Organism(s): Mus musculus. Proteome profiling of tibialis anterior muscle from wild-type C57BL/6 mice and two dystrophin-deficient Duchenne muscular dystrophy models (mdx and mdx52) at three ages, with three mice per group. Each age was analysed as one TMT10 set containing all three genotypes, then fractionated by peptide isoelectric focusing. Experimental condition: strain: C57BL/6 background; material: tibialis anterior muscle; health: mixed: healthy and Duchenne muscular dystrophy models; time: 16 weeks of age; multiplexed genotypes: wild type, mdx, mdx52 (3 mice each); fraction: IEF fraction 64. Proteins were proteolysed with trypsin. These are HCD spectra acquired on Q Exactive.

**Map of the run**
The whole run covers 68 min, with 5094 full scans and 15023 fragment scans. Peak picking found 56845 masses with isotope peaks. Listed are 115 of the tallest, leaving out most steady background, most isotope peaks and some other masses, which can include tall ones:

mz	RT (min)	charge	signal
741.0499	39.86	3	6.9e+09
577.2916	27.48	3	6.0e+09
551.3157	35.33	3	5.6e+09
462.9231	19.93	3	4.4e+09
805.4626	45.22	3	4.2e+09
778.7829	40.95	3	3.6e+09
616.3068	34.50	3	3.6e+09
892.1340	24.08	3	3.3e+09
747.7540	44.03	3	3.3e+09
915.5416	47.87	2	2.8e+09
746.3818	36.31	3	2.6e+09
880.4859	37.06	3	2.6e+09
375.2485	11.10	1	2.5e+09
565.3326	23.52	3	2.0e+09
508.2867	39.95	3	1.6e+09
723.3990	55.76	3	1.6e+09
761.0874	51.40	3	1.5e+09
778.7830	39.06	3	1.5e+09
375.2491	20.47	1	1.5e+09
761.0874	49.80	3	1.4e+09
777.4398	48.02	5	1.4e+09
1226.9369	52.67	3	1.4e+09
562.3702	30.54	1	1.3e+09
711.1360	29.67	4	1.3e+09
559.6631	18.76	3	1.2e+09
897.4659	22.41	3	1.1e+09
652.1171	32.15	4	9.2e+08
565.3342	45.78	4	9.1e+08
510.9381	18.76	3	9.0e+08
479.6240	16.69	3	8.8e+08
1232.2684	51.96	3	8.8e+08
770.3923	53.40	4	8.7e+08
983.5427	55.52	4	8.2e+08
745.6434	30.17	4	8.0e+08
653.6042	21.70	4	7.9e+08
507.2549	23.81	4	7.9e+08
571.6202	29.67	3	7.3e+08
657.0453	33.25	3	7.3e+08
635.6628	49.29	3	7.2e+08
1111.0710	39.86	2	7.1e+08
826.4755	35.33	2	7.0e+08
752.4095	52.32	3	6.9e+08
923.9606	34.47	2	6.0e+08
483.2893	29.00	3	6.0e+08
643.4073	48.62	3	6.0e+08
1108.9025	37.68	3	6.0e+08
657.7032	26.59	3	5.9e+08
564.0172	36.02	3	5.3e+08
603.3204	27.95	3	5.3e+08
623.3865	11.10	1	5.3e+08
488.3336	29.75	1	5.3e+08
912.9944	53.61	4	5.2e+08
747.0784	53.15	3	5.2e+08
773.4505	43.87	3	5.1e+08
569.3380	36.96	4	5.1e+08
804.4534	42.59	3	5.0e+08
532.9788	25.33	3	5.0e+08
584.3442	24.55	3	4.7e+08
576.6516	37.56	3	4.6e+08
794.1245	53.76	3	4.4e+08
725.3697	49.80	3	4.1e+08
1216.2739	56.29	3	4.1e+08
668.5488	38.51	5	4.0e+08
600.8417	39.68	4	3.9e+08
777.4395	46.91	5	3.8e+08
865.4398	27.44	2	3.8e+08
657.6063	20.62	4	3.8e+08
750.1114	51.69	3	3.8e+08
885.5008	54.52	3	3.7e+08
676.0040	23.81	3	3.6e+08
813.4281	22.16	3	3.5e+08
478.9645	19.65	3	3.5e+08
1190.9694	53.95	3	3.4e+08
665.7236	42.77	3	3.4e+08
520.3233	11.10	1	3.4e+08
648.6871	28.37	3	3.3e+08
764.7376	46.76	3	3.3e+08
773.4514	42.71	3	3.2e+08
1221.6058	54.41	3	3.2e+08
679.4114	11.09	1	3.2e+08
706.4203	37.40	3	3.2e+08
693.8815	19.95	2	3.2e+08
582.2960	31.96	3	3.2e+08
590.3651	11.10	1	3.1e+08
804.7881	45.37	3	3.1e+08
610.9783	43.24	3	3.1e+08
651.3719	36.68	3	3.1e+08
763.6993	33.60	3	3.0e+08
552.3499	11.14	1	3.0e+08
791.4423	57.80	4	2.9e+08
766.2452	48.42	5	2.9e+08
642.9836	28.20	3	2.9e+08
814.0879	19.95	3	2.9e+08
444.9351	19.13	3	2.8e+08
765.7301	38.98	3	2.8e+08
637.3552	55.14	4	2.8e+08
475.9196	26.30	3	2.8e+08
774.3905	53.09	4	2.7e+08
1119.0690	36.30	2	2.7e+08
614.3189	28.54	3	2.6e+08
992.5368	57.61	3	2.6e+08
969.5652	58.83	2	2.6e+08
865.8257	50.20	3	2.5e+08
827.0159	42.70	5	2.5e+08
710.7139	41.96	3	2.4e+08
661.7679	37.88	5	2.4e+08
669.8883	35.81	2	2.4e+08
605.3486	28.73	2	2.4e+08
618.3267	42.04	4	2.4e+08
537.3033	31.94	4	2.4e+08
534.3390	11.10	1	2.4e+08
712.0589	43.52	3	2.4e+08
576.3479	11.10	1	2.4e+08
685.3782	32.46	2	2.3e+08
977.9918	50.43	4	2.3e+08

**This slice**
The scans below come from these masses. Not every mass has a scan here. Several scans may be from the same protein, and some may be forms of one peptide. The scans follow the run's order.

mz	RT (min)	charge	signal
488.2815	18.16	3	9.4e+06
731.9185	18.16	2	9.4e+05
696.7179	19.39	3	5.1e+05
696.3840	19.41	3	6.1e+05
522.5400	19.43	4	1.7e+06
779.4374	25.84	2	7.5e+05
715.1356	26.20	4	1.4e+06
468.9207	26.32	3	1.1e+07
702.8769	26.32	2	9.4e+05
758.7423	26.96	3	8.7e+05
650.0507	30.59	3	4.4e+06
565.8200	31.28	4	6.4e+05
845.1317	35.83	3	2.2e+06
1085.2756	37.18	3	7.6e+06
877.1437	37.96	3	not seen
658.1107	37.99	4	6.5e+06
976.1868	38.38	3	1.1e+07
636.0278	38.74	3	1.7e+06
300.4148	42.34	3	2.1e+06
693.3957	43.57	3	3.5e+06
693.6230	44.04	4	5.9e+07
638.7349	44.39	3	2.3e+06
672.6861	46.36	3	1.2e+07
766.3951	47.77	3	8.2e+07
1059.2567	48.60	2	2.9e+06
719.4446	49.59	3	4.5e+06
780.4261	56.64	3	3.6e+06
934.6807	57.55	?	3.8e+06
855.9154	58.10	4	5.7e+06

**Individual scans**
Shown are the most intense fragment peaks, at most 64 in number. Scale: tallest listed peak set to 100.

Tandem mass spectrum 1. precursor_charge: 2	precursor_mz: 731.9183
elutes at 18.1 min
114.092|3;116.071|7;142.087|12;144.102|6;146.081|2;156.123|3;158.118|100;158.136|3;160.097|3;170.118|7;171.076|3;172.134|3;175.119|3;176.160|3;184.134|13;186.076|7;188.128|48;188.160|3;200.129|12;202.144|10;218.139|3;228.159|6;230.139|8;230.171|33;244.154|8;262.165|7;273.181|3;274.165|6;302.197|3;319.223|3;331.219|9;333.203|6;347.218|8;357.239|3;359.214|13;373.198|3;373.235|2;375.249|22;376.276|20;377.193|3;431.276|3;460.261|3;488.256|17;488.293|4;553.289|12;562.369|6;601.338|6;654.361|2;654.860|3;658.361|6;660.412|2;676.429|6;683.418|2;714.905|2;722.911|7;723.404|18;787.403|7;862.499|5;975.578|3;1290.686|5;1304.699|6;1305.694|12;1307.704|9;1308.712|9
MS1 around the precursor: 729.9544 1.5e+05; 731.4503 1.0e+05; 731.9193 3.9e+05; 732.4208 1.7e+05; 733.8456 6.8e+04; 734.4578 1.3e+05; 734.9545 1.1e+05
Peak labels: y1 = 376.276 | y4 = 676.429 | y6 = 862.499 | y7 = 975.578 | y7^2+ = 488.293 | b1 = 359.214 | b2 = 488.256 | b3 = 601.338 | b4 = 658.361 | b5 = 787.403 | a1 = 331.219 | a2 = 460.261 | p-H2O^2+ = 722.911 | p-NH3^2+ = 723.404 | tag ion = 230.171
Ranking:
1. (tmt)-EELGEGSRK(tmt): very strong

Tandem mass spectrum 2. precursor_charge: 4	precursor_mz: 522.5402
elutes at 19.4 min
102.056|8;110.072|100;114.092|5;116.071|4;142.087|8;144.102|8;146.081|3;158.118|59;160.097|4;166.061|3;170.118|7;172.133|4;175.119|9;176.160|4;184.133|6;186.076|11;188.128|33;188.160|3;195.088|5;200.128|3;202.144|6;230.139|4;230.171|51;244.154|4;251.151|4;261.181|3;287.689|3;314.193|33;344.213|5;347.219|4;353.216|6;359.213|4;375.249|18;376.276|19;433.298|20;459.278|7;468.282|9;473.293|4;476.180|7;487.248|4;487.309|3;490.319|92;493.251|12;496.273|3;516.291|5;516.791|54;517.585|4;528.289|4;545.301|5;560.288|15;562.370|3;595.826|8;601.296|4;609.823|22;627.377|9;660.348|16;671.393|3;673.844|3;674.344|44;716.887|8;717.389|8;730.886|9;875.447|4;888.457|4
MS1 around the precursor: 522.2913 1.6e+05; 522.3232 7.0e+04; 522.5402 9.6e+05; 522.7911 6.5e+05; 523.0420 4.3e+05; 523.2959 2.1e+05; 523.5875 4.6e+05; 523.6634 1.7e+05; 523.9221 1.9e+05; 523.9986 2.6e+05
Peak labels: y1 = 376.276 | y2 = 433.298 | y3 = 490.319 | y4 = 627.377 | y4^2+ = 314.193 | y8^2+ = 528.289 | b1 = 344.213 | b3 = 560.288 | b4^2+ = 459.278 | b5^2+ = 516.791 | b6^2+ = 545.301 | b7^2+ = 609.823 | b8^2+ = 674.344 | b9^2+ = 730.886 | y3-NH3 = 473.293 | internal HG = 195.088 | internal LH = 251.151 | E immonium = 102.056 | H immonium = 110.072 | tag ion = 230.171
Ranking:
1. (tmt)-NTDK(tmt)N(deam)GEELHGGK(tmt): very strong

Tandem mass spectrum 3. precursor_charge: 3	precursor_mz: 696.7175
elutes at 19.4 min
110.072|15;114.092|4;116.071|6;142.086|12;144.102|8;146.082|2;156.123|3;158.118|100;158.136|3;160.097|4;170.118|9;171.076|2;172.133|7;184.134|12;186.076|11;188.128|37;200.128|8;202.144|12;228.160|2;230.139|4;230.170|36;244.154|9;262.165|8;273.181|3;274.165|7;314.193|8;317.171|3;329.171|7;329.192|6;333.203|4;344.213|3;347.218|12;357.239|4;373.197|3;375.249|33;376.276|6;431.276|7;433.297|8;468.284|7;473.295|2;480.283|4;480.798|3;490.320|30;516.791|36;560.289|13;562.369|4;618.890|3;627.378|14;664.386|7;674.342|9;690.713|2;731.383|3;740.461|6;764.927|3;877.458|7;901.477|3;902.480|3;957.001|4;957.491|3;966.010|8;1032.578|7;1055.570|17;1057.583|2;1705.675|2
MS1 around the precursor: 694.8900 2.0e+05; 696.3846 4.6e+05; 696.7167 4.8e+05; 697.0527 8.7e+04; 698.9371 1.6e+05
Peak labels: y1 = 376.276 | y2 = 433.297 | y3 = 490.320 | y4 = 627.378 | y4^2+ = 314.193 | y5 = 740.461 | y8 = 1055.570 | b1 = 344.213 | b3 = 560.289 | b5 = 1032.578 | b5^2+ = 516.791 | b8^2+ = 674.342 | y3-NH3 = 473.295 | p-NH3^3+ = 690.713 | H immonium = 110.072 | tag ion = 230.170
Ranking:
1. (tmt)-NTDK(tmt)N(deam)GEELHGGK(tmt) selected as M+1: strong

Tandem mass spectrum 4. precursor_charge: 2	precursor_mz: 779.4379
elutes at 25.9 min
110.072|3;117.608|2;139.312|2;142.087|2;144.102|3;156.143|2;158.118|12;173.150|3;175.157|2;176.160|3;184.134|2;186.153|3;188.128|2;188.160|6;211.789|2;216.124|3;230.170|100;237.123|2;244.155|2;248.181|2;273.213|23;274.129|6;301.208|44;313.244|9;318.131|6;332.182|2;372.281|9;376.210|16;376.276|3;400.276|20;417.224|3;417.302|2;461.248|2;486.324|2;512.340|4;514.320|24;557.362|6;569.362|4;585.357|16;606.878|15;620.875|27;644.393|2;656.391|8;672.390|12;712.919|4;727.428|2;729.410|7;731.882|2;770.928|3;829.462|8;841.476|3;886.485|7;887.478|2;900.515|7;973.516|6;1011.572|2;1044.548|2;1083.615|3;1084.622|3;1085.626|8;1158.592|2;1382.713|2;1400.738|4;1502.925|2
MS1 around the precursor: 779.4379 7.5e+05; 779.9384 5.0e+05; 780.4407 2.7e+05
Peak labels: y3 = 318.131 | y6 = 829.462 | y7 = 886.485 | y8 = 973.516 | y9 = 1044.548 | y10 = 1158.592 | b1 = 301.208 | b2 = 400.276 | b3 = 514.320 | b4 = 585.357 | b5 = 672.390 | b6 = 729.410 | b9^2+ = 620.875 | b11^2+ = 712.919 | a1 = 273.213 | a2 = 372.281 | a3 = 486.324 | a4 = 557.362 | a5 = 644.393 | p-NH3^2+ = 770.928 | internal PGK(tmt) = 512.340 | internal GPGK(tmt) = 569.362 | tag ion = 230.170
Ranking:
1. (tmt)-AVNASGPGK(tmt)PSD: very strong

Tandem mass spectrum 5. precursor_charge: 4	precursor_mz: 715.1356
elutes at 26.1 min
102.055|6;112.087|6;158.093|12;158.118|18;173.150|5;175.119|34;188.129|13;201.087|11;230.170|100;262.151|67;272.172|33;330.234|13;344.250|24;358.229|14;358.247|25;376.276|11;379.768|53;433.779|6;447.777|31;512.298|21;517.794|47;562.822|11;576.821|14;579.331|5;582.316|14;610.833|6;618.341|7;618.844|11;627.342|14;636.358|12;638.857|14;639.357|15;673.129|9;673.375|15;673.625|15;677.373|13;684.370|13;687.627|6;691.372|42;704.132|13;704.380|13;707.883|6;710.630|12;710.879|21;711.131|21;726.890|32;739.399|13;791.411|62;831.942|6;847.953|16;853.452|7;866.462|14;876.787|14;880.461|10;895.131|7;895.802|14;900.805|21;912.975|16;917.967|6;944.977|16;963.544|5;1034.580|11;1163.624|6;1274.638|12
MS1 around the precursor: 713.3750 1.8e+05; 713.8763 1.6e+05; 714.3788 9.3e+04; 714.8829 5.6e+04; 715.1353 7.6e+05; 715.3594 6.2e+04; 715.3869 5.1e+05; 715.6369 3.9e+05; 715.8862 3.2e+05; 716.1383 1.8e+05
Peak labels: y1 = 175.119 | y7 = 1034.580 | y7^2+ = 517.794 | y8 = 1163.624 | y8^2+ = 582.316 | y9^2+ = 638.857 | b1 = 358.229 | b2^2+ = 358.247 | b8^2+ = 726.890 | b9^2+ = 791.411 | b10^2+ = 847.953 | b17^3+ = 895.131 | y1-NH3 = 158.093 | b6-NH3^2+ = 610.833 | a1 = 330.234 | p-H2O^4+ = 710.630 | p-NH3^4+ = 710.879 | E immonium = 102.055 | R-NH3 immonium = 112.087 | tag ion = 230.170 | y9^2+ isotope = 639.357 | p-NH3^4+ isotope = 711.131
Ranking:
1. (tmt)-QK(tmt)YE(me)ESQSELESSQK(tmt)EAR: very weak
2. (tmt)-QK(tmt)YEE(me)SQSELESSQK(tmt)EAR: very weak

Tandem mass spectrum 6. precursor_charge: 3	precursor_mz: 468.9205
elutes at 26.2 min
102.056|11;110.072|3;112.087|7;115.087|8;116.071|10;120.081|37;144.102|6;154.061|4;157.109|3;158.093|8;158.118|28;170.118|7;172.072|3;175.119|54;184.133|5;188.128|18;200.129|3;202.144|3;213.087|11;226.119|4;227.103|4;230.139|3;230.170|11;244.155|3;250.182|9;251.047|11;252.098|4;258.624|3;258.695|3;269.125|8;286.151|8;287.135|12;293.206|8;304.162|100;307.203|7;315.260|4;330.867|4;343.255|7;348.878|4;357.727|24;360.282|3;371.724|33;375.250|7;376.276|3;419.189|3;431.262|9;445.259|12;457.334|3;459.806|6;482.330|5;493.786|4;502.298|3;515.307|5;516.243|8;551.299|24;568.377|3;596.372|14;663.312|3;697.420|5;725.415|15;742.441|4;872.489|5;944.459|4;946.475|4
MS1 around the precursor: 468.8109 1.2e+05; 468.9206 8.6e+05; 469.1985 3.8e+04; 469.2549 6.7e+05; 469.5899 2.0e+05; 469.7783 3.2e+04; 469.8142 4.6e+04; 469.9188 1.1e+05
Peak labels: y1 = 175.119 | y2 = 304.162 | y3 = 419.189 | y4 = 516.243 | y4^2+ = 258.624 | y5 = 663.312 | b1 = 343.255 | b2^2+ = 250.182 | b3^2+ = 307.203 | b4 = 742.441 | b4^2+ = 371.724 | b5^2+ = 445.259 | b6^2+ = 493.786 | b7^2+ = 551.299 | y1-H2O = 157.109 | y1-NH3 = 158.093 | y2-H2O = 286.151 | y2-NH3 = 287.135 | b2-NH3 = 482.330 | b3-NH3 = 596.372 | b4-NH3 = 725.415 | b5-NH3 = 872.489 | a1 = 315.260 | internal PD = 213.087 | E immonium = 102.056 | R-NH3 immonium = 112.087 | F immonium = 120.081 | tag ion = 230.170
Ranking:
1. (tmt)-LRNEFPDER: very strong

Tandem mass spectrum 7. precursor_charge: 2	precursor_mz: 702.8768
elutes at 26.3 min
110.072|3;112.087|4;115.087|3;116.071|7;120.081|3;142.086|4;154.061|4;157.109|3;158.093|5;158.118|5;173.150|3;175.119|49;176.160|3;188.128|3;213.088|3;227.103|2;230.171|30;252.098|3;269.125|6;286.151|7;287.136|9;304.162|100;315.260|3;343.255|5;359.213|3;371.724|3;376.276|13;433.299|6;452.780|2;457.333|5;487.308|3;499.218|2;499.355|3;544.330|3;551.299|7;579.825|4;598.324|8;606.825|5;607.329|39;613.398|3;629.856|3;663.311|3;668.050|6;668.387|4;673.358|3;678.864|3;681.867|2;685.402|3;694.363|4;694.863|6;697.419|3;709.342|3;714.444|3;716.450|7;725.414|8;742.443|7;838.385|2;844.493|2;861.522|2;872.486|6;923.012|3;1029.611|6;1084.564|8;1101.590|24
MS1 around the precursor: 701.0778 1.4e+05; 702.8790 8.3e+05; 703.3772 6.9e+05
Same neutral mass as scan 6, at another charge and at about the same time. Shared peaks include scan 6's b1, b4, b4^2+, b7^2+, y1, y2 and y5.
Peak labels: y1 = 175.119 | y2 = 304.162 | y5 = 663.311 | b1 = 343.255 | b2 = 499.355 | b3 = 613.398 | b4 = 742.443 | b4^2+ = 371.724 | b7 = 1101.590 | b7^2+ = 551.299 | y1-H2O = 157.109 | y1-NH3 = 158.093 | y2-H2O = 286.151 | y2-NH3 = 287.136 | y4-NH3 = 499.218 | b4-NH3 = 725.414 | b5-NH3 = 872.486 | b7-NH3 = 1084.564 | a1 = 315.260 | a4 = 714.444 | p-NH3^2+ = 694.363 | internal PD = 213.088 | R-NH3 immonium = 112.087 | F immonium = 120.081 | tag ion = 230.171 | p-NH3^2+ isotope = 694.863
Ranking:
1. (tmt)-LRNEFPDER: very strong

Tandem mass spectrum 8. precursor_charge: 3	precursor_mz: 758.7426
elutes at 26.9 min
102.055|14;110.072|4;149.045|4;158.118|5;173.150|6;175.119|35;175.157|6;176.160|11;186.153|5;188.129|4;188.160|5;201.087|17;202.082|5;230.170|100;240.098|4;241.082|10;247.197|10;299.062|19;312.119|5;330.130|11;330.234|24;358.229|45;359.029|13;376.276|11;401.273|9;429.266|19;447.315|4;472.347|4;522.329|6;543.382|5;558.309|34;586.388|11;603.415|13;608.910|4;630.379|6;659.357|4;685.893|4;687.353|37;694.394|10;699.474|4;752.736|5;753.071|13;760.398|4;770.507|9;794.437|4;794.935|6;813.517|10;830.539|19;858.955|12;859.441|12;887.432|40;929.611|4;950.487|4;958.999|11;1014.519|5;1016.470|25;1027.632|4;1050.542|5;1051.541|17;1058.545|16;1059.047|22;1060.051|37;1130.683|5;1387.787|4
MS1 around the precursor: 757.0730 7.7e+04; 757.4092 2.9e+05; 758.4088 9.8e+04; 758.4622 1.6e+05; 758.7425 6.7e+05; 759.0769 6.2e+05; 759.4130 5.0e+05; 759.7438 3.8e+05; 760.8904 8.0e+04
Peak labels: y1 = 175.119 | y11^2+ = 794.437 | y12^2+ = 858.955 | y14^2+ = 958.999 | b1 = 358.229 | b2 = 429.266 | b3 = 558.309 | b4 = 687.353 | y14-NH3^2+ = 950.487 | a1 = 330.234 | a2 = 401.273 | a4 = 659.357 | p-H2O^3+ = 752.736 | p-NH3^3+ = 753.071 | internal AEE-H2O = 312.119 | internal AEE = 330.130 | E immonium = 102.055 | tag ion = 230.170 | y11^2+ isotope = 794.935
Ranking:
1. (tmt)-QAEEVN(deam)AEWDK(tmt)LNLR: very weak

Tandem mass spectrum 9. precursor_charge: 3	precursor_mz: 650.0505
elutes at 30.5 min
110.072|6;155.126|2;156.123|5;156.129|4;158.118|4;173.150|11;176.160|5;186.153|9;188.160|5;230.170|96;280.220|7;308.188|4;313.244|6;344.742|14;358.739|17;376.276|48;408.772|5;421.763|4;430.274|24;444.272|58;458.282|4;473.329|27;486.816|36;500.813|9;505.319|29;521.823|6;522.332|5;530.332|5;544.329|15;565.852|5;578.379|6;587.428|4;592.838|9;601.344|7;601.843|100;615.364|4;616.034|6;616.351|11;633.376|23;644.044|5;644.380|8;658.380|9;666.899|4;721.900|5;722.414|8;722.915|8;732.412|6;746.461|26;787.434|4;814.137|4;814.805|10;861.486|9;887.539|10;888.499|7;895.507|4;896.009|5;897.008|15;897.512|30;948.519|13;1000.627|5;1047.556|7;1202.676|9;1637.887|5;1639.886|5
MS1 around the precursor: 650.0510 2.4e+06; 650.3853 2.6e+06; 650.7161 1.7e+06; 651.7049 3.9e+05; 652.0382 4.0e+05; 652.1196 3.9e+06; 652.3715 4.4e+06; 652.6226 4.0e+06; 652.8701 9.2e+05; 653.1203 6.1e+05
Peak labels: y1 = 376.276 | y2 = 505.319 | y3 = 633.376 | y4 = 746.461 | y5 = 861.486 | y6 = 948.519 | b1 = 587.428 | b2^2+ = 358.739 | b4 = 887.539 | b4^2+ = 444.272 | b5 = 1000.627 | b5^2+ = 500.813 | b6^2+ = 544.329 | b7 = 1202.676 | b7^2+ = 601.843 | b8^2+ = 658.380 | b9^2+ = 722.414 | y3-H2O = 615.364 | y3-NH3 = 616.351 | y3-H2O^2+ = 308.188 | b7-H2O^2+ = 592.838 | p-H2O^3+ = 644.044 | p-NH3^3+ = 644.380 | tag ion = 230.170 | b9^2+ isotope = 722.915
Ranking:
1. (tmt)-K(tmt)EGNISDLQEK(tmt): very strong

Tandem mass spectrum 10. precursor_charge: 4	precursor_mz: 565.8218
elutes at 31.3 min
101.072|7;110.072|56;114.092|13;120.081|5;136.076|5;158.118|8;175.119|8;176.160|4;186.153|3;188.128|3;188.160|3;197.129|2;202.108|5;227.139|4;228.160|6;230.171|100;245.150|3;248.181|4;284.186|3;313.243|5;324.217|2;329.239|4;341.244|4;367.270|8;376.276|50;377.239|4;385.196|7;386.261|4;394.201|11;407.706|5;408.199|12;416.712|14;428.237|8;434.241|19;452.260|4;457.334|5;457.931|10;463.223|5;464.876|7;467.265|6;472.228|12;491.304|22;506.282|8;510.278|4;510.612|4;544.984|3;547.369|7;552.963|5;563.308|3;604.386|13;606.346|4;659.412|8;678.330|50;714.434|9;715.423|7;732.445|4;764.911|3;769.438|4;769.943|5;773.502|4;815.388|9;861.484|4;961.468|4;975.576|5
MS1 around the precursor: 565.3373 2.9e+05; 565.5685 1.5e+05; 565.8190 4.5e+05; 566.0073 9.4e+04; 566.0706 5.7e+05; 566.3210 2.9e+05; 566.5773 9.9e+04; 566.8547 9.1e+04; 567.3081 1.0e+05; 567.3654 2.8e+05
Peak labels: y1 = 376.276 | y2 = 491.304 | y3 = 604.386 | y4 = 732.445 | y5 = 861.484 | y7^2+ = 659.412 | b1 = 377.239 | b2 = 506.282 | b3 = 563.308 | b4 = 678.330 | b5 = 815.388 | b5^2+ = 408.199 | b6^2+ = 472.228 | b7^3+ = 434.241 | b8^3+ = 467.265 | b9^2+ = 764.911 | b9^3+ = 510.278 | b10^3+ = 552.963 | y4-H2O = 714.434 | y4-NH3 = 715.423 | b6-H2O^2+ = 463.223 | internal K(tmt)V = 457.334 | Q immonium = 101.072 | H immonium = 110.072 | F immonium = 120.081 | tag ion = 230.171 | b9^3+ isotope = 510.612
Ranking:
1. (tmt)-FEGDHQK(tmt)VEQLDK(tmt): very strong

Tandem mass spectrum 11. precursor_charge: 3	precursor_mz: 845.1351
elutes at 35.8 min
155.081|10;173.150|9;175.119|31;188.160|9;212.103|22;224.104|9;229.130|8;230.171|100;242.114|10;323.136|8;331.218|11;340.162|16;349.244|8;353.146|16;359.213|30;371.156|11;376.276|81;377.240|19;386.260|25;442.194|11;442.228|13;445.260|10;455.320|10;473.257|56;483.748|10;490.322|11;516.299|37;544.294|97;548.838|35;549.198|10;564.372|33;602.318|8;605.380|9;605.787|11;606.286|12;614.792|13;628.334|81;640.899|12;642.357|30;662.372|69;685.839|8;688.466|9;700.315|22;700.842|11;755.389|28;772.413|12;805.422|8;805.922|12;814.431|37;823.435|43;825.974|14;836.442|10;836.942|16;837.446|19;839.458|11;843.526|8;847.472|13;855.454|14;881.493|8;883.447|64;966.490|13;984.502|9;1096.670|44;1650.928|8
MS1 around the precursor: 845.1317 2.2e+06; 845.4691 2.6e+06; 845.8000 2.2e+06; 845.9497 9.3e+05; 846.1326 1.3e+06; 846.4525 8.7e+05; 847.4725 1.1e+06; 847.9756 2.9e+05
Peak labels: y1 = 175.119 | y6 = 642.357 | y8 = 1096.670 | y8^2+ = 548.838 | y9^2+ = 605.380 | y10^2+ = 640.899 | y14 = 1650.928 | y14^2+ = 825.974 | b1 = 359.213 | b2 = 473.257 | b3 = 544.294 | b5 = 755.389 | b6 = 883.447 | y15-NH3^2+ = 881.493 | a1 = 331.218 | a2 = 445.260 | a3 = 516.299 | a6 = 855.454 | p-NH3^3+ = 839.458 | internal PGS-H2O = 224.104 | internal PGS = 242.114 | internal PNQ = 340.162 | internal PGSE = 371.156 | internal PGSEA = 442.194 | tag ion = 230.171
Ranking:
1. (tmt)-ENAPNQPGSEALPK(tmt)PLAGER: very strong

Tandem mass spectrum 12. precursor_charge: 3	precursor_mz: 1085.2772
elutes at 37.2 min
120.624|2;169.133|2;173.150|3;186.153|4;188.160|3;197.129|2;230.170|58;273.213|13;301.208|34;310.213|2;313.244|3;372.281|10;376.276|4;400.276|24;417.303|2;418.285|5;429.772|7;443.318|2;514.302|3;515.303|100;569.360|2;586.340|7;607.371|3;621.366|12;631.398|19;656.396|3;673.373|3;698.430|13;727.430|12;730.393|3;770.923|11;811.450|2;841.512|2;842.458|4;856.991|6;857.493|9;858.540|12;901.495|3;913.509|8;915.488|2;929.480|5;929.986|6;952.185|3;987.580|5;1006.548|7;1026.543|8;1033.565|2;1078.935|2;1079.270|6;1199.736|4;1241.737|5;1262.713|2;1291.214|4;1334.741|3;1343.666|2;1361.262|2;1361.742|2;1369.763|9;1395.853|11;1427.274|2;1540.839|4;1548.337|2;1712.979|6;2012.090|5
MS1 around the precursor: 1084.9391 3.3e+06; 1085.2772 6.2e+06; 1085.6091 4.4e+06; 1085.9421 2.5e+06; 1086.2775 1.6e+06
Peak labels: y1 = 376.276 | y4 = 631.398 | y6 = 858.540 | y6^2+ = 429.772 | y7 = 987.580 | y9 = 1199.736 | y11 = 1395.853 | y11^2+ = 698.430 | y14 = 1712.979 | y14^2+ = 856.991 | y17 = 2012.090 | y17^2+ = 1006.548 | y23^2+ = 1369.763 | y23^3+ = 913.509 | y24^2+ = 1427.274 | b1 = 301.208 | b2 = 400.276 | b3 = 515.303 | b4 = 586.340 | b5 = 673.373 | b6 = 730.393 | b9 = 1241.737 | b9^2+ = 621.366 | b12 = 1540.839 | b12^2+ = 770.923 | b15^2+ = 929.480 | y6-NH3 = 841.512 | a1 = 273.213 | a2 = 372.281 | p-H2O^3+ = 1078.935 | p-NH3^3+ = 1079.270 | internal PV-CO = 169.133 | internal PV = 197.129 | internal PVL = 310.213 | internal GPGK(tmt) = 569.360 | internal PGK(tmt)PSD = 811.450 | tag ion = 230.170 | y14^2+ isotope = 857.493 | b15^2+ isotope = 929.986
Ranking:
1. (tmt)-AVN(deam)ASGPGK(tmt)PSDTSEPVLVEARPGTK(tmt) selected as M+1: strong

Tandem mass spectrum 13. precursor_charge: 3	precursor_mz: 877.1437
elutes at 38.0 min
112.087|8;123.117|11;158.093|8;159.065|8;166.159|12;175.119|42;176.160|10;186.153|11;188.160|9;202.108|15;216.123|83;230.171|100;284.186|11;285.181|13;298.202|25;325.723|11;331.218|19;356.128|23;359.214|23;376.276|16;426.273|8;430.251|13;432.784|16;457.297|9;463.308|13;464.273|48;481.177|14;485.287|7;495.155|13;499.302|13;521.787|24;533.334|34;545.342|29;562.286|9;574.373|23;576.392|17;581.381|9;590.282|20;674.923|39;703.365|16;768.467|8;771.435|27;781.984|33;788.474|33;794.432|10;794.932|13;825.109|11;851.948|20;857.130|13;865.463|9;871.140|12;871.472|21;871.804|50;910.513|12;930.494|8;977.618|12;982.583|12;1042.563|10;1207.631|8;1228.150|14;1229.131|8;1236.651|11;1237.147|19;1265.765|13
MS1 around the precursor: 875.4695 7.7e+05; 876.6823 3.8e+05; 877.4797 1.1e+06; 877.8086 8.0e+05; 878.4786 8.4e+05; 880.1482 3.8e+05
Peak labels: y1 = 175.119 | y5 = 545.342 | y7 = 771.435 | y8^2+ = 464.273 | y9 = 1042.563 | y9^2+ = 521.787 | b1 = 359.214 | b2 = 430.251 | b3 = 590.282 | b4 = 703.365 | b6 = 930.494 | b10^2+ = 794.432 | b11^2+ = 851.948 | b18^2+ = 1228.150 | y1-NH3 = 158.093 | y8-NH3 = 910.513 | a1 = 331.218 | a3 = 562.286 | p-H2O^3+ = 871.140 | p-NH3^3+ = 871.472 | R-NH3 immonium = 112.087 | tag ion = 230.171 | b10^2+ isotope = 794.932 | p-NH3^3+ isotope = 871.804
Ranking:
1. (tmt)-EAC(cam)IINANK(tmt)DDRPEGLSLR: very strong

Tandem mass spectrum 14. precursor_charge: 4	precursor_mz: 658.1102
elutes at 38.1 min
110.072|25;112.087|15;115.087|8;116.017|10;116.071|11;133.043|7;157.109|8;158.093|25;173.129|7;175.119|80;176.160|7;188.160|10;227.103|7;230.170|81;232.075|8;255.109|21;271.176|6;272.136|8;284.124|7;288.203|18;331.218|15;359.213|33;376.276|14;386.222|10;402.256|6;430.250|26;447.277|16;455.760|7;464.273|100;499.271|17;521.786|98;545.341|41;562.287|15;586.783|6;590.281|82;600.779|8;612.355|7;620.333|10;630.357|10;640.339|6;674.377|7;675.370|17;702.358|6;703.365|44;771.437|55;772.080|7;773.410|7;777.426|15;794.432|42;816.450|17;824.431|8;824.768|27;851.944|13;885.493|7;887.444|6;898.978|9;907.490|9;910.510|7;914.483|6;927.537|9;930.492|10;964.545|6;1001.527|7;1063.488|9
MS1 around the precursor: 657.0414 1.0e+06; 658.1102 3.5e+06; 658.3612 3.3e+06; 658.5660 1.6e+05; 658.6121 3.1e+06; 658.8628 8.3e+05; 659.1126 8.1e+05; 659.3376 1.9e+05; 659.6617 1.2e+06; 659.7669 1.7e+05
The same neutral mass as scan 13, in a different charge state and at about the same time. Shared peaks include scan 13's b6, b10^2+, b11^2+, y1, y5, y7, y8^2+ and y9^2+.
Peak labels: y1 = 175.119 | y2 = 288.203 | y5 = 545.341 | y6 = 674.377 | y7 = 771.437 | y7^2+ = 386.222 | y8 = 927.537 | y8^2+ = 464.273 | y9^2+ = 521.786 | y14^2+ = 907.490 | b1 = 359.213 | b2 = 430.250 | b3 = 590.281 | b4 = 703.365 | b5 = 816.450 | b6 = 930.492 | b7 = 1001.527 | b10^2+ = 794.432 | b11^2+ = 851.944 | b12^3+ = 620.333 | y1-H2O = 157.109 | y1-NH3 = 158.093 | y2-NH3 = 271.176 | y8-NH3 = 910.510 | y8-NH3^2+ = 455.760 | y14-NH3^2+ = 898.978 | a1 = 331.218 | a2 = 402.256 | a3 = 562.287 | a4 = 675.370 | internal PE = 227.103 | internal AC(cam) = 232.075 | internal DR = 272.136 | internal PEG = 284.124 | internal NK(tmt)DD = 702.358 | R-NH3 immonium = 112.087 | C(cam) immonium = 133.043 | tag ion = 230.170
Ranking:
1. (tmt)-EAC(cam)IINANK(tmt)DDRPEGLSLR: very strong

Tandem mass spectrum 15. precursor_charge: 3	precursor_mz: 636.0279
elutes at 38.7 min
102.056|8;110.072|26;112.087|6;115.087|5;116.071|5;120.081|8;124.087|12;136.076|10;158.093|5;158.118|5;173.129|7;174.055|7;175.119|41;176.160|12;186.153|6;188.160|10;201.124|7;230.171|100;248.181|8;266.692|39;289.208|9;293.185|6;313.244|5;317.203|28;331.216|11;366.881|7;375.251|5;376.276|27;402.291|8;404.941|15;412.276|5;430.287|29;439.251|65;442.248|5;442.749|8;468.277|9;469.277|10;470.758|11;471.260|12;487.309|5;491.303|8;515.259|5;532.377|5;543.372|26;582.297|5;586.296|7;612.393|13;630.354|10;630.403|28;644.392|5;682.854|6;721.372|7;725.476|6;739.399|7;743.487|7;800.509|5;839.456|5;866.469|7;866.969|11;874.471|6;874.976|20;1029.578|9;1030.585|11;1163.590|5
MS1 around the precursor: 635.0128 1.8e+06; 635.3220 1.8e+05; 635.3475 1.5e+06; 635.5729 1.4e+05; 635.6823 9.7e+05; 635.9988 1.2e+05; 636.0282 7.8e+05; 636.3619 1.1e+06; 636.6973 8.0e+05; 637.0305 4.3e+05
Peak labels: y1 = 175.119 | y2 = 532.377 | y2^2+ = 266.692 | y3^2+ = 331.216 | y5^2+ = 439.251 | y8 = 1163.590 | y8^2+ = 582.297 | b1 = 317.203 | b2 = 430.287 | b3 = 543.372 | b4 = 630.403 | b5 = 743.487 | b6 = 800.509 | b8 = 1029.578 | y1-NH3 = 158.093 | y3-NH3 = 644.392 | b2-H2O = 412.276 | b4-H2O = 612.393 | b5-H2O = 725.476 | a1 = 289.208 | a2 = 402.291 | p-NH3^3+ = 630.354 | internal LS-CO = 173.129 | internal LS = 201.124 | internal EK(tmt) = 487.309 | E immonium = 102.056 | R-NH3 immonium = 112.087 | tag ion = 230.171 | b8 isotope = 1030.585
Ranking:
1. (tmt)-SLLSLGNDSEEK(tmt)R: very strong

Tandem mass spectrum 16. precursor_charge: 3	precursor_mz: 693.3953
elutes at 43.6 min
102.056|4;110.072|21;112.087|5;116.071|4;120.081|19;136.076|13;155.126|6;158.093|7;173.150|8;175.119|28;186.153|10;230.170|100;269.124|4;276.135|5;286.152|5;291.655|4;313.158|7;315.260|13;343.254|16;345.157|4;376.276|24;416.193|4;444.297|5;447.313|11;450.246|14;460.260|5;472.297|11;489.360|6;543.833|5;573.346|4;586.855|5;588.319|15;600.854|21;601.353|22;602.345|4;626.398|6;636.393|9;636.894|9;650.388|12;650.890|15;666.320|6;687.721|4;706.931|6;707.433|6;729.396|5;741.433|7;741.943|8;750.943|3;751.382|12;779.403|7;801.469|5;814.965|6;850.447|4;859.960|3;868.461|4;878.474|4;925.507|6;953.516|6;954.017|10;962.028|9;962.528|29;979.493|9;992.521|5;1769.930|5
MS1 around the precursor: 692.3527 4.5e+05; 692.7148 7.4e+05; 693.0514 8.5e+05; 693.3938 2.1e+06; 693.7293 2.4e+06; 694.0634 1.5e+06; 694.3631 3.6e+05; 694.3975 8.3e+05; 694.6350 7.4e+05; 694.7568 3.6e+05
Peak labels: y1 = 175.119 | y3 = 450.246 | y5 = 666.320 | y6 = 779.403 | y7 = 878.474 | y8 = 992.521 | y12^2+ = 868.461 | b1 = 343.254 | b2 = 472.297 | b4 = 729.396 | b5^2+ = 543.833 | b6^2+ = 600.854 | b7^2+ = 650.388 | b8^2+ = 706.931 | b10^2+ = 814.965 | y1-NH3 = 158.093 | y2-NH3 = 286.152 | a1 = 315.260 | a2 = 444.297 | a3 = 573.346 | p-NH3^3+ = 687.721 | E immonium = 102.056 | R-NH3 immonium = 112.087 | F immonium = 120.081 | tag ion = 230.170 | b6^2+ isotope = 601.353 | b7^2+ isotope = 650.890 | b8^2+ isotope = 707.433
Ranking:
1. (tmt)-IEEQK(tmt)NVLSEFQR: very strong

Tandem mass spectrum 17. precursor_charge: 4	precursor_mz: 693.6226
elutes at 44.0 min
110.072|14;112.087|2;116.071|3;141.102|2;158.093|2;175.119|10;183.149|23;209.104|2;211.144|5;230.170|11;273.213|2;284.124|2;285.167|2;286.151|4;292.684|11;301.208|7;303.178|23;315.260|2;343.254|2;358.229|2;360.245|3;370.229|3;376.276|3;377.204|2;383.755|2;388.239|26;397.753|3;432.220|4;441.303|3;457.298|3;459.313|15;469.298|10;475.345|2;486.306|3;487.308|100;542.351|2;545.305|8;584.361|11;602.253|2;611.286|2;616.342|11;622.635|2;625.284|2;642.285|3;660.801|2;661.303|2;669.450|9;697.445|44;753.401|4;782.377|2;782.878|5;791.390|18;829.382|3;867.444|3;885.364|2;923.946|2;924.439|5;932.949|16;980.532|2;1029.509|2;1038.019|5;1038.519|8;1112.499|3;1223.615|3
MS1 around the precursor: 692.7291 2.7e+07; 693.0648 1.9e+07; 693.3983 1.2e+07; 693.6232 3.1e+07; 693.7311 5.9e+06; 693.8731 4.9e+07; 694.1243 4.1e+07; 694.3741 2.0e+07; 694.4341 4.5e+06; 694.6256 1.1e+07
Peak labels: y1 = 175.119 | y2 = 303.178 | y3 = 432.220 | y4 = 545.305 | y5 = 616.342 | y6 = 753.401 | y6^2+ = 377.204 | y7 = 867.444 | y8 = 980.532 | y10 = 1223.615 | y13^2+ = 791.390 | y16^2+ = 932.949 | y18^2+ = 1038.019 | b1 = 301.208 | b2 = 388.239 | b3 = 487.308 | b4 = 584.361 | b5 = 697.445 | y1-NH3 = 158.093 | y2-H2O = 285.167 | y2-NH3 = 286.151 | y13-NH3^2+ = 782.878 | y16-H2O^2+ = 923.946 | y16-NH3^2+ = 924.439 | y18-NH3^2+ = 1029.509 | b2-H2O = 370.229 | b3-H2O = 469.298 | a1 = 273.213 | a2 = 360.245 | a3 = 459.313 | a5 = 669.450 | internal PI-CO = 183.149 | internal HA = 209.104 | internal PI = 211.144 | internal PAD = 284.124 | internal PADSRD = 642.285 | H immonium = 110.072 | R-NH3 immonium = 112.087 | tag ion = 230.170 | y18^2+ isotope = 1038.519
Ranking:
1. (tmt)-ASVPIPIPADSRDNELNHAIEQR: very strong

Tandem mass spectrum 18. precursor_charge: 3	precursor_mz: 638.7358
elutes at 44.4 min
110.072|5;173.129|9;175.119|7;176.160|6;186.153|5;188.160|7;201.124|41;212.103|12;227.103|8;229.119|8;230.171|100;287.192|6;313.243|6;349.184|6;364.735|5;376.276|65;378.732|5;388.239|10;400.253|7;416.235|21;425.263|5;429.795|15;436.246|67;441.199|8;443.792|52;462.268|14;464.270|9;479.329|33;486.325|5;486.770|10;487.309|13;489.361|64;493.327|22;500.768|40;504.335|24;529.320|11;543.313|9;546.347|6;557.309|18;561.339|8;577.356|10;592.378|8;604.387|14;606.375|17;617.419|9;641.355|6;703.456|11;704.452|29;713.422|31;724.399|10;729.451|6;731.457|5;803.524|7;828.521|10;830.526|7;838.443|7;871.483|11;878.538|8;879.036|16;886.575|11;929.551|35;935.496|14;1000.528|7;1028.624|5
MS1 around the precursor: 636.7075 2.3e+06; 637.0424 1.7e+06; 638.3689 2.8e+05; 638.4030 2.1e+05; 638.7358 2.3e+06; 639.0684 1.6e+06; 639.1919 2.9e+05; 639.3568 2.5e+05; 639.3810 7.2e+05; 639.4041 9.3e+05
Peak labels: y1 = 376.276 | y2 = 489.361 | y3 = 604.387 | y4 = 703.456 | y6 = 929.551 | y7 = 1028.624 | b1 = 287.192 | b2 = 416.235 | b3 = 529.320 | b4 = 886.575 | b4^2+ = 443.792 | b5^2+ = 493.327 | b7^2+ = 606.375 | b9^2+ = 713.422 | a2 = 388.239 | internal PEVD = 441.199 | tag ion = 230.171
Ranking:
1. (tmt)-GEIK(tmt)VPEVDIK(tmt): very strong

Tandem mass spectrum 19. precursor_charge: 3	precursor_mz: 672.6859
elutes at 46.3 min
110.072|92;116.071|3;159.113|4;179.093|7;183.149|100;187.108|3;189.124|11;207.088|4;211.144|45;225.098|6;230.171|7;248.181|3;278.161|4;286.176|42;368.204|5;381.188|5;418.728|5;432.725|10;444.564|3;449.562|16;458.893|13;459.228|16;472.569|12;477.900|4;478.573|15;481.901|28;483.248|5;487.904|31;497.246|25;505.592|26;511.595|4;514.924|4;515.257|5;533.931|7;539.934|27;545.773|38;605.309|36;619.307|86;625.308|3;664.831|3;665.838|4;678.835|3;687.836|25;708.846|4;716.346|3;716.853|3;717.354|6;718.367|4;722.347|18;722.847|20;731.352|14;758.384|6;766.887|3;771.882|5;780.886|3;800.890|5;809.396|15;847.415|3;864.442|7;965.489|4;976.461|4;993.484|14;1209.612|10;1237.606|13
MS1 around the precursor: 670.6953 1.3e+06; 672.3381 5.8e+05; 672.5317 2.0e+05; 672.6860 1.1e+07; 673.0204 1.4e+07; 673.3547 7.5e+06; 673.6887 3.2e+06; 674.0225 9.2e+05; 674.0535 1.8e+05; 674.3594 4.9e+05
Peak labels: y2 = 189.124 | y3 = 286.176 | b4^2+ = 368.204 | b5 = 864.442 | b5^2+ = 432.725 | b6 = 993.484 | b6^2+ = 497.246 | b7^2+ = 545.773 | b8 = 1237.606 | b8^2+ = 619.307 | b9^2+ = 687.836 | b10^2+ = 731.352 | b11^2+ = 780.886 | b12^2+ = 809.396 | b4-NH3 = 718.367 | b5-NH3 = 847.415 | b6-NH3 = 976.461 | b9-H2O^2+ = 678.835 | b10-H2O^2+ = 722.347 | b11-H2O^2+ = 771.882 | b12-NH3^2+ = 800.890 | a6 = 965.489 | a8 = 1209.612 | internal SV-CO = 159.113 | internal LP-CO = 183.149 | internal SV = 187.108 | internal HS-H2O = 207.088 | internal LP = 211.144 | internal HS = 225.098 | internal HSVG = 381.188 | internal PFHSVG = 625.308 | H immonium = 110.072 | tag ion = 230.171 | b10-H2O^2+ isotope = 722.847
Ranking:
1. (tmt)-YRGEEEPFHSVGLPIG: very strong

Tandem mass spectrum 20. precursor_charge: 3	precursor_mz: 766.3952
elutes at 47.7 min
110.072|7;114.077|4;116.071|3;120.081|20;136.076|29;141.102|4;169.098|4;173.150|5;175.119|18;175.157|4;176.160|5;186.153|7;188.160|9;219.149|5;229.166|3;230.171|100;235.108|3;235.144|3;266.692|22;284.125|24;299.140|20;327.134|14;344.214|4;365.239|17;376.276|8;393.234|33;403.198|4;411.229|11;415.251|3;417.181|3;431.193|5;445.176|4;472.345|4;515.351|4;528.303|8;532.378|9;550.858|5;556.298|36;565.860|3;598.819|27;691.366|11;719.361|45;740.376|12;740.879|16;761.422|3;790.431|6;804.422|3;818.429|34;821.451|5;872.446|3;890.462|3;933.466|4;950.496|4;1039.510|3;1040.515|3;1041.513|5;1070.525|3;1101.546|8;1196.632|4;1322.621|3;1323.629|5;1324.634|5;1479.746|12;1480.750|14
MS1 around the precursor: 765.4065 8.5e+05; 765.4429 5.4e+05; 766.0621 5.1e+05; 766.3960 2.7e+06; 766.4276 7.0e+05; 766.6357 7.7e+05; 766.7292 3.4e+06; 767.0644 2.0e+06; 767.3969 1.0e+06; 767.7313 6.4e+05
Peak labels: y1 = 175.119 | y2 = 532.378 | y2^2+ = 266.692 | y4 = 821.451 | y4^2+ = 411.229 | y5 = 950.496 | y7 = 1196.632 | y7^2+ = 598.819 | y10 = 1479.746 | y10^2+ = 740.376 | b1 = 393.234 | b2 = 556.298 | b3 = 719.361 | b4 = 818.429 | b7 = 1101.546 | y2-NH3 = 515.351 | y4-NH3 = 804.422 | y5-NH3 = 933.466 | a1 = 365.239 | a2 = 528.303 | a3 = 691.366 | a4 = 790.431 | internal PA-CO = 141.102 | internal PA = 169.098 | internal PAD = 284.125 | internal YY-CO = 299.140 | internal YY = 327.134 | internal PADF = 431.193 | F immonium = 120.081 | Y immonium = 136.076 | tag ion = 230.171 | y10^2+ isotope = 740.879 | y10 isotope = 1480.750
Ranking:
1. (tmt)-YYYVPADFVEC(cam)EK(tmt)R: very strong

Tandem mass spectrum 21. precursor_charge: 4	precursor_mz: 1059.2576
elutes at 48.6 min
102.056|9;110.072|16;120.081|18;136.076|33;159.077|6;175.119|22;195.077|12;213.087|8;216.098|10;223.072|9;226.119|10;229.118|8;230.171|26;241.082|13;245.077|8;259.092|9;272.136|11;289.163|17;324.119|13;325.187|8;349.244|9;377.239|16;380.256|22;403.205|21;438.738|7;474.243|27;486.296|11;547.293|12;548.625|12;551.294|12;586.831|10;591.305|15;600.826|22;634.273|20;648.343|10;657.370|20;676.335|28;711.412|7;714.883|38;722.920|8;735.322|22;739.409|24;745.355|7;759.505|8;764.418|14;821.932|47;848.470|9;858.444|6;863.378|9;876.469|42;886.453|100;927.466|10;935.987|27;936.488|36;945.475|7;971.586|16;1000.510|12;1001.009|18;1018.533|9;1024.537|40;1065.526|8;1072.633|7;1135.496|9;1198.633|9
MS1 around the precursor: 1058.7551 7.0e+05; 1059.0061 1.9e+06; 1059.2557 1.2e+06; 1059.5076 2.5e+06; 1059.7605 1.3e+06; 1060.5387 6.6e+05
Peak labels: y1 = 175.119 | y2 = 289.163 | y3 = 403.205 | y4 = 474.243 | y5 = 634.273 | y6 = 735.322 | y7 = 863.378 | y10 = 1135.496 | b1 = 377.239 | b4 = 739.409 | b5 = 876.469 | b5^2+ = 438.738 | b7^2+ = 551.294 | b8^2+ = 600.826 | b9^2+ = 657.370 | b10^2+ = 714.883 | b11^2+ = 764.418 | b12^2+ = 821.932 | b13^2+ = 886.453 | b13^3+ = 591.305 | b14^2+ = 935.987 | b15^2+ = 1000.510 | y2-NH3 = 272.136 | b14-NH3^2+ = 927.466 | a1 = 349.244 | a4 = 711.412 | a5 = 848.470 | internal TG = 159.077 | internal NT = 216.098 | internal PQ = 226.119 | internal ID = 229.118 | internal EE-H2O = 241.082 | internal DE = 245.077 | internal EE = 259.092 | internal PQV = 325.187 | E immonium = 102.056 | H immonium = 110.072 | F immonium = 120.081 | Y immonium = 136.076 | tag ion = 230.171 | b14^2+ isotope = 936.488 | b15^2+ isotope = 1001.009
Ranking:
1. (tmt)-FPQHHPQVIDVDEVEETGVVFSYNTGSQQTC(cam)ANNR selected as M+2: very strong

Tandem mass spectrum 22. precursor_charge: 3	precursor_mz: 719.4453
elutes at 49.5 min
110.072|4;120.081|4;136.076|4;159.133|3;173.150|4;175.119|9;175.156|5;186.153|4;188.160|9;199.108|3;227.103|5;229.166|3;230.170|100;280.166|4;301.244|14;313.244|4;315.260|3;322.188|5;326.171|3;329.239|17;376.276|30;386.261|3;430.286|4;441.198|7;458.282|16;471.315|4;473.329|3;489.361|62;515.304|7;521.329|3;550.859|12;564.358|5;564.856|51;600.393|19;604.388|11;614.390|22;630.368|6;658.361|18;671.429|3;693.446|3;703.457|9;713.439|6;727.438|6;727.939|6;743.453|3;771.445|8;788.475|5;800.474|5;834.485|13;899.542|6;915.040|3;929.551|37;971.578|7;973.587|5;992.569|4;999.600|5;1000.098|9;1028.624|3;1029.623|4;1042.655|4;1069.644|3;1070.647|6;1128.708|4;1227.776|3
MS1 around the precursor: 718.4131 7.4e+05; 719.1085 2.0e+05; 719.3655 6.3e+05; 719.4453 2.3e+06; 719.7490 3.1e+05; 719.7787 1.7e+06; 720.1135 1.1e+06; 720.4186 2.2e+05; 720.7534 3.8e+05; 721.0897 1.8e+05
Against scan 18, this peptide measures about 242.13 Da heavier. The peaks in common include that scan's y1, y2, y3, y4, y6 and y7. Shifted by that mass, divided by the ion's charge: that scan's b2 to 658.361 (b4 here), b3 to 771.445 (b5 here), b4 to 1128.708 (b6 here), b4^2+ to 564.856 (b6^2+ here), b5^2+ to 614.390 (b7^2+ here).
Peak labels: y1 = 376.276 | y2 = 489.361 | y3 = 604.388 | y4 = 703.457 | y6 = 929.551 | y7 = 1028.624 | y8^2+ = 693.446 | b1 = 329.239 | b2 = 458.282 | b3 = 515.304 | b4 = 658.361 | b5 = 771.445 | b6 = 1128.708 | b6^2+ = 564.856 | b7 = 1227.776 | b7^2+ = 614.390 | b9^2+ = 727.438 | b11^2+ = 834.485 | a1 = 301.244 | a2 = 430.286 | a4 = 630.368 | a5 = 743.453 | p-H2O^3+ = 713.439 | internal PE-CO = 199.108 | internal PE = 227.103 | internal VPE = 326.171 | internal PEVD = 441.198 | internal GE(me)IK(tmt) = 671.429 | tag ion = 230.170 | b9^2+ isotope = 727.939 | y7 isotope = 1029.623
Ranking:
1. (tmt)-VEGE(me)IK(tmt)VPEVDIK(tmt): strong

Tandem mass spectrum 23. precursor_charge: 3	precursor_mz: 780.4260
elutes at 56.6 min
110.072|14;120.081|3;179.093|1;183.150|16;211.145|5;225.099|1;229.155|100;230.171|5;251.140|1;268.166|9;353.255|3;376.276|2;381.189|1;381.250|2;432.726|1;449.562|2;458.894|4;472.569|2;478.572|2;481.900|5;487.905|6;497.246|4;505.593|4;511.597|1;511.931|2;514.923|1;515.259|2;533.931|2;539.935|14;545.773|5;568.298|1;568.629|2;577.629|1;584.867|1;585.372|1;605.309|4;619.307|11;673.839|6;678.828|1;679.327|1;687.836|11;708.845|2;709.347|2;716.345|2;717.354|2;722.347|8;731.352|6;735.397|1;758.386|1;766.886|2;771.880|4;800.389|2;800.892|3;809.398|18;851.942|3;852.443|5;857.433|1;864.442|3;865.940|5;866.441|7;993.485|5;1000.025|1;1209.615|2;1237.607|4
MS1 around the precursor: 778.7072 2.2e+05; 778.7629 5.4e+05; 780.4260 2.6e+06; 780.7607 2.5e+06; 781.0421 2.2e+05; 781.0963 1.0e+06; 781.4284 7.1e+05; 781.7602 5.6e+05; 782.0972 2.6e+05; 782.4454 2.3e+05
Against scan 19, the neutral mass is about 323.22 Da heavier. The peaks in common include scan 19's b6, b6^2+, b7^2+, b8, b8^2+, b9^2+, b10^2+ and b12^2+.
Peak labels: y2 = 229.155 | b4 = 735.397 | b5 = 864.442 | b5^2+ = 432.726 | b6 = 993.485 | b6^2+ = 497.246 | b7^2+ = 545.773 | b8 = 1237.607 | b8^2+ = 619.307 | b9^2+ = 687.836 | b10^2+ = 731.352 | b12^2+ = 809.398 | b13^2+ = 865.940 | y2-H2O = 211.145 | y4-H2O = 381.250 | b9-H2O^2+ = 678.828 | b9-NH3^2+ = 679.327 | b10-H2O^2+ = 722.347 | b11-H2O^2+ = 771.880 | b12-H2O^2+ = 800.389 | b12-NH3^2+ = 800.892 | b13-NH3^2+ = 857.433 | a8 = 1209.615 | internal HS = 225.099 | internal GLP = 268.166 | internal HSVG = 381.189 | H immonium = 110.072 | F immonium = 120.081 | tag ion = 230.171 | b13^2+ isotope = 866.441
Ranking:
1. (tmt)-YRGEEEPFHSVGLPIGLPL: very strong

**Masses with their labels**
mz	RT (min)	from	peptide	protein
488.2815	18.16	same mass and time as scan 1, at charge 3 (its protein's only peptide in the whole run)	(tmt)-EELGEGSRK(tmt)	Tmem38a (rests on one peptide)
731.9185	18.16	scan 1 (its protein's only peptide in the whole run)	(tmt)-EELGEGSRK(tmt)	Tmem38a (rests on one peptide)
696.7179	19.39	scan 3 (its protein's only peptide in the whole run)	(tmt)-NTDK(tmt)N(deam)GEELHGGK(tmt) selected as M+1	Vps35 (rests on one peptide)
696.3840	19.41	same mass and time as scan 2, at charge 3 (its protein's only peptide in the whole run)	(tmt)-NTDK(tmt)N(deam)GEELHGGK(tmt)	Vps35 (rests on one peptide)
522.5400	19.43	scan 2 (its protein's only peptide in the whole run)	(tmt)-NTDK(tmt)N(deam)GEELHGGK(tmt)	Vps35 (rests on one peptide)
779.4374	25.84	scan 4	(tmt)-AVNASGPGK(tmt)PSD	Myom2
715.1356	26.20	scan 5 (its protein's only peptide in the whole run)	(tmt)-QK(tmt)YE(me)ESQSELESSQK(tmt)EAR (only a guess)	Myh6 (or a close relative), if the peptide is right (rests on one peptide)
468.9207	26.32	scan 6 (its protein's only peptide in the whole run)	(tmt)-LRNEFPDER	Gde1 (rests on one peptide)
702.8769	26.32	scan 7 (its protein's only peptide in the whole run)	(tmt)-LRNEFPDER	Gde1 (rests on one peptide)
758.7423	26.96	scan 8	(tmt)-QAEEVN(deam)AEWDK(tmt)LNLR (only a guess)	Dmd, if the peptide is right
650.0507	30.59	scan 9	(tmt)-K(tmt)EGNISDLQEK(tmt)	Dmd
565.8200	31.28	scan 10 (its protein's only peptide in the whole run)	(tmt)-FEGDHQK(tmt)VEQLDK(tmt)	Adsl (rests on one peptide)
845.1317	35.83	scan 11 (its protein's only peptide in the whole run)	(tmt)-ENAPNQPGSEALPK(tmt)PLAGER	Zhx3 (rests on one peptide)
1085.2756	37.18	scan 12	(tmt)-AVN(deam)ASGPGK(tmt)PSDTSEPVLVEARPGTK(tmt) selected as M+1	Myom2
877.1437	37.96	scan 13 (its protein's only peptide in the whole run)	(tmt)-EAC(cam)IINANK(tmt)DDRPEGLSLR	Afm (rests on one peptide)
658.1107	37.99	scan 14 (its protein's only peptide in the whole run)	(tmt)-EAC(cam)IINANK(tmt)DDRPEGLSLR	Afm (rests on one peptide)
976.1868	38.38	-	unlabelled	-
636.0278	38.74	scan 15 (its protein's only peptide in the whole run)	(tmt)-SLLSLGNDSEEK(tmt)R	Zzef1 (rests on one peptide)
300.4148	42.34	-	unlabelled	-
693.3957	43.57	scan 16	(tmt)-IEEQK(tmt)NVLSEFQR	Dmd
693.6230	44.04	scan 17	(tmt)-ASVPIPIPADSRDNELNHAIEQR	Mypn
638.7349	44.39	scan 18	(tmt)-GEIK(tmt)VPEVDIK(tmt)	Ahnak
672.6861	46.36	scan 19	(tmt)-YRGEEEPFHSVGLPIG	Myom2
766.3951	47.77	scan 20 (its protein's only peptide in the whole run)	(tmt)-YYYVPADFVEC(cam)EK(tmt)R	Phkb (rests on one peptide)
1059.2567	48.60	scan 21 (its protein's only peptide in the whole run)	(tmt)-FPQHHPQVIDVDEVEETGVVFSYNTGSQQTC(cam)ANNR selected as M+2	Nid1 (rests on one peptide)
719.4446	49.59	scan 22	(tmt)-VEGE(me)IK(tmt)VPEVDIK(tmt)	Ahnak
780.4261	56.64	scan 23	(tmt)-YRGEEEPFHSVGLPIGLPL	Myom2
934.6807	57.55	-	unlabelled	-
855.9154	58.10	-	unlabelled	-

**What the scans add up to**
- Scans 4, 12, 19 and 23: 4 peptides of Myomesin 2 (Myom2, Q14BI5). These scans cover residues 249-267 and 889-914 of its 1463 residues.
- Scans 9 and 16: 2 peptides of Dystrophin (Dmd, P11531). These scans cover residues 754-764 and 2208-2220 of its 3678 residues. Scan 8 may belong here too.
- Scans 18 and 22: 2 peptides of AHNAK nucleoprotein (Ahnak, E9Q616). These scans cover residues 2590-2602 of its 5656 residues.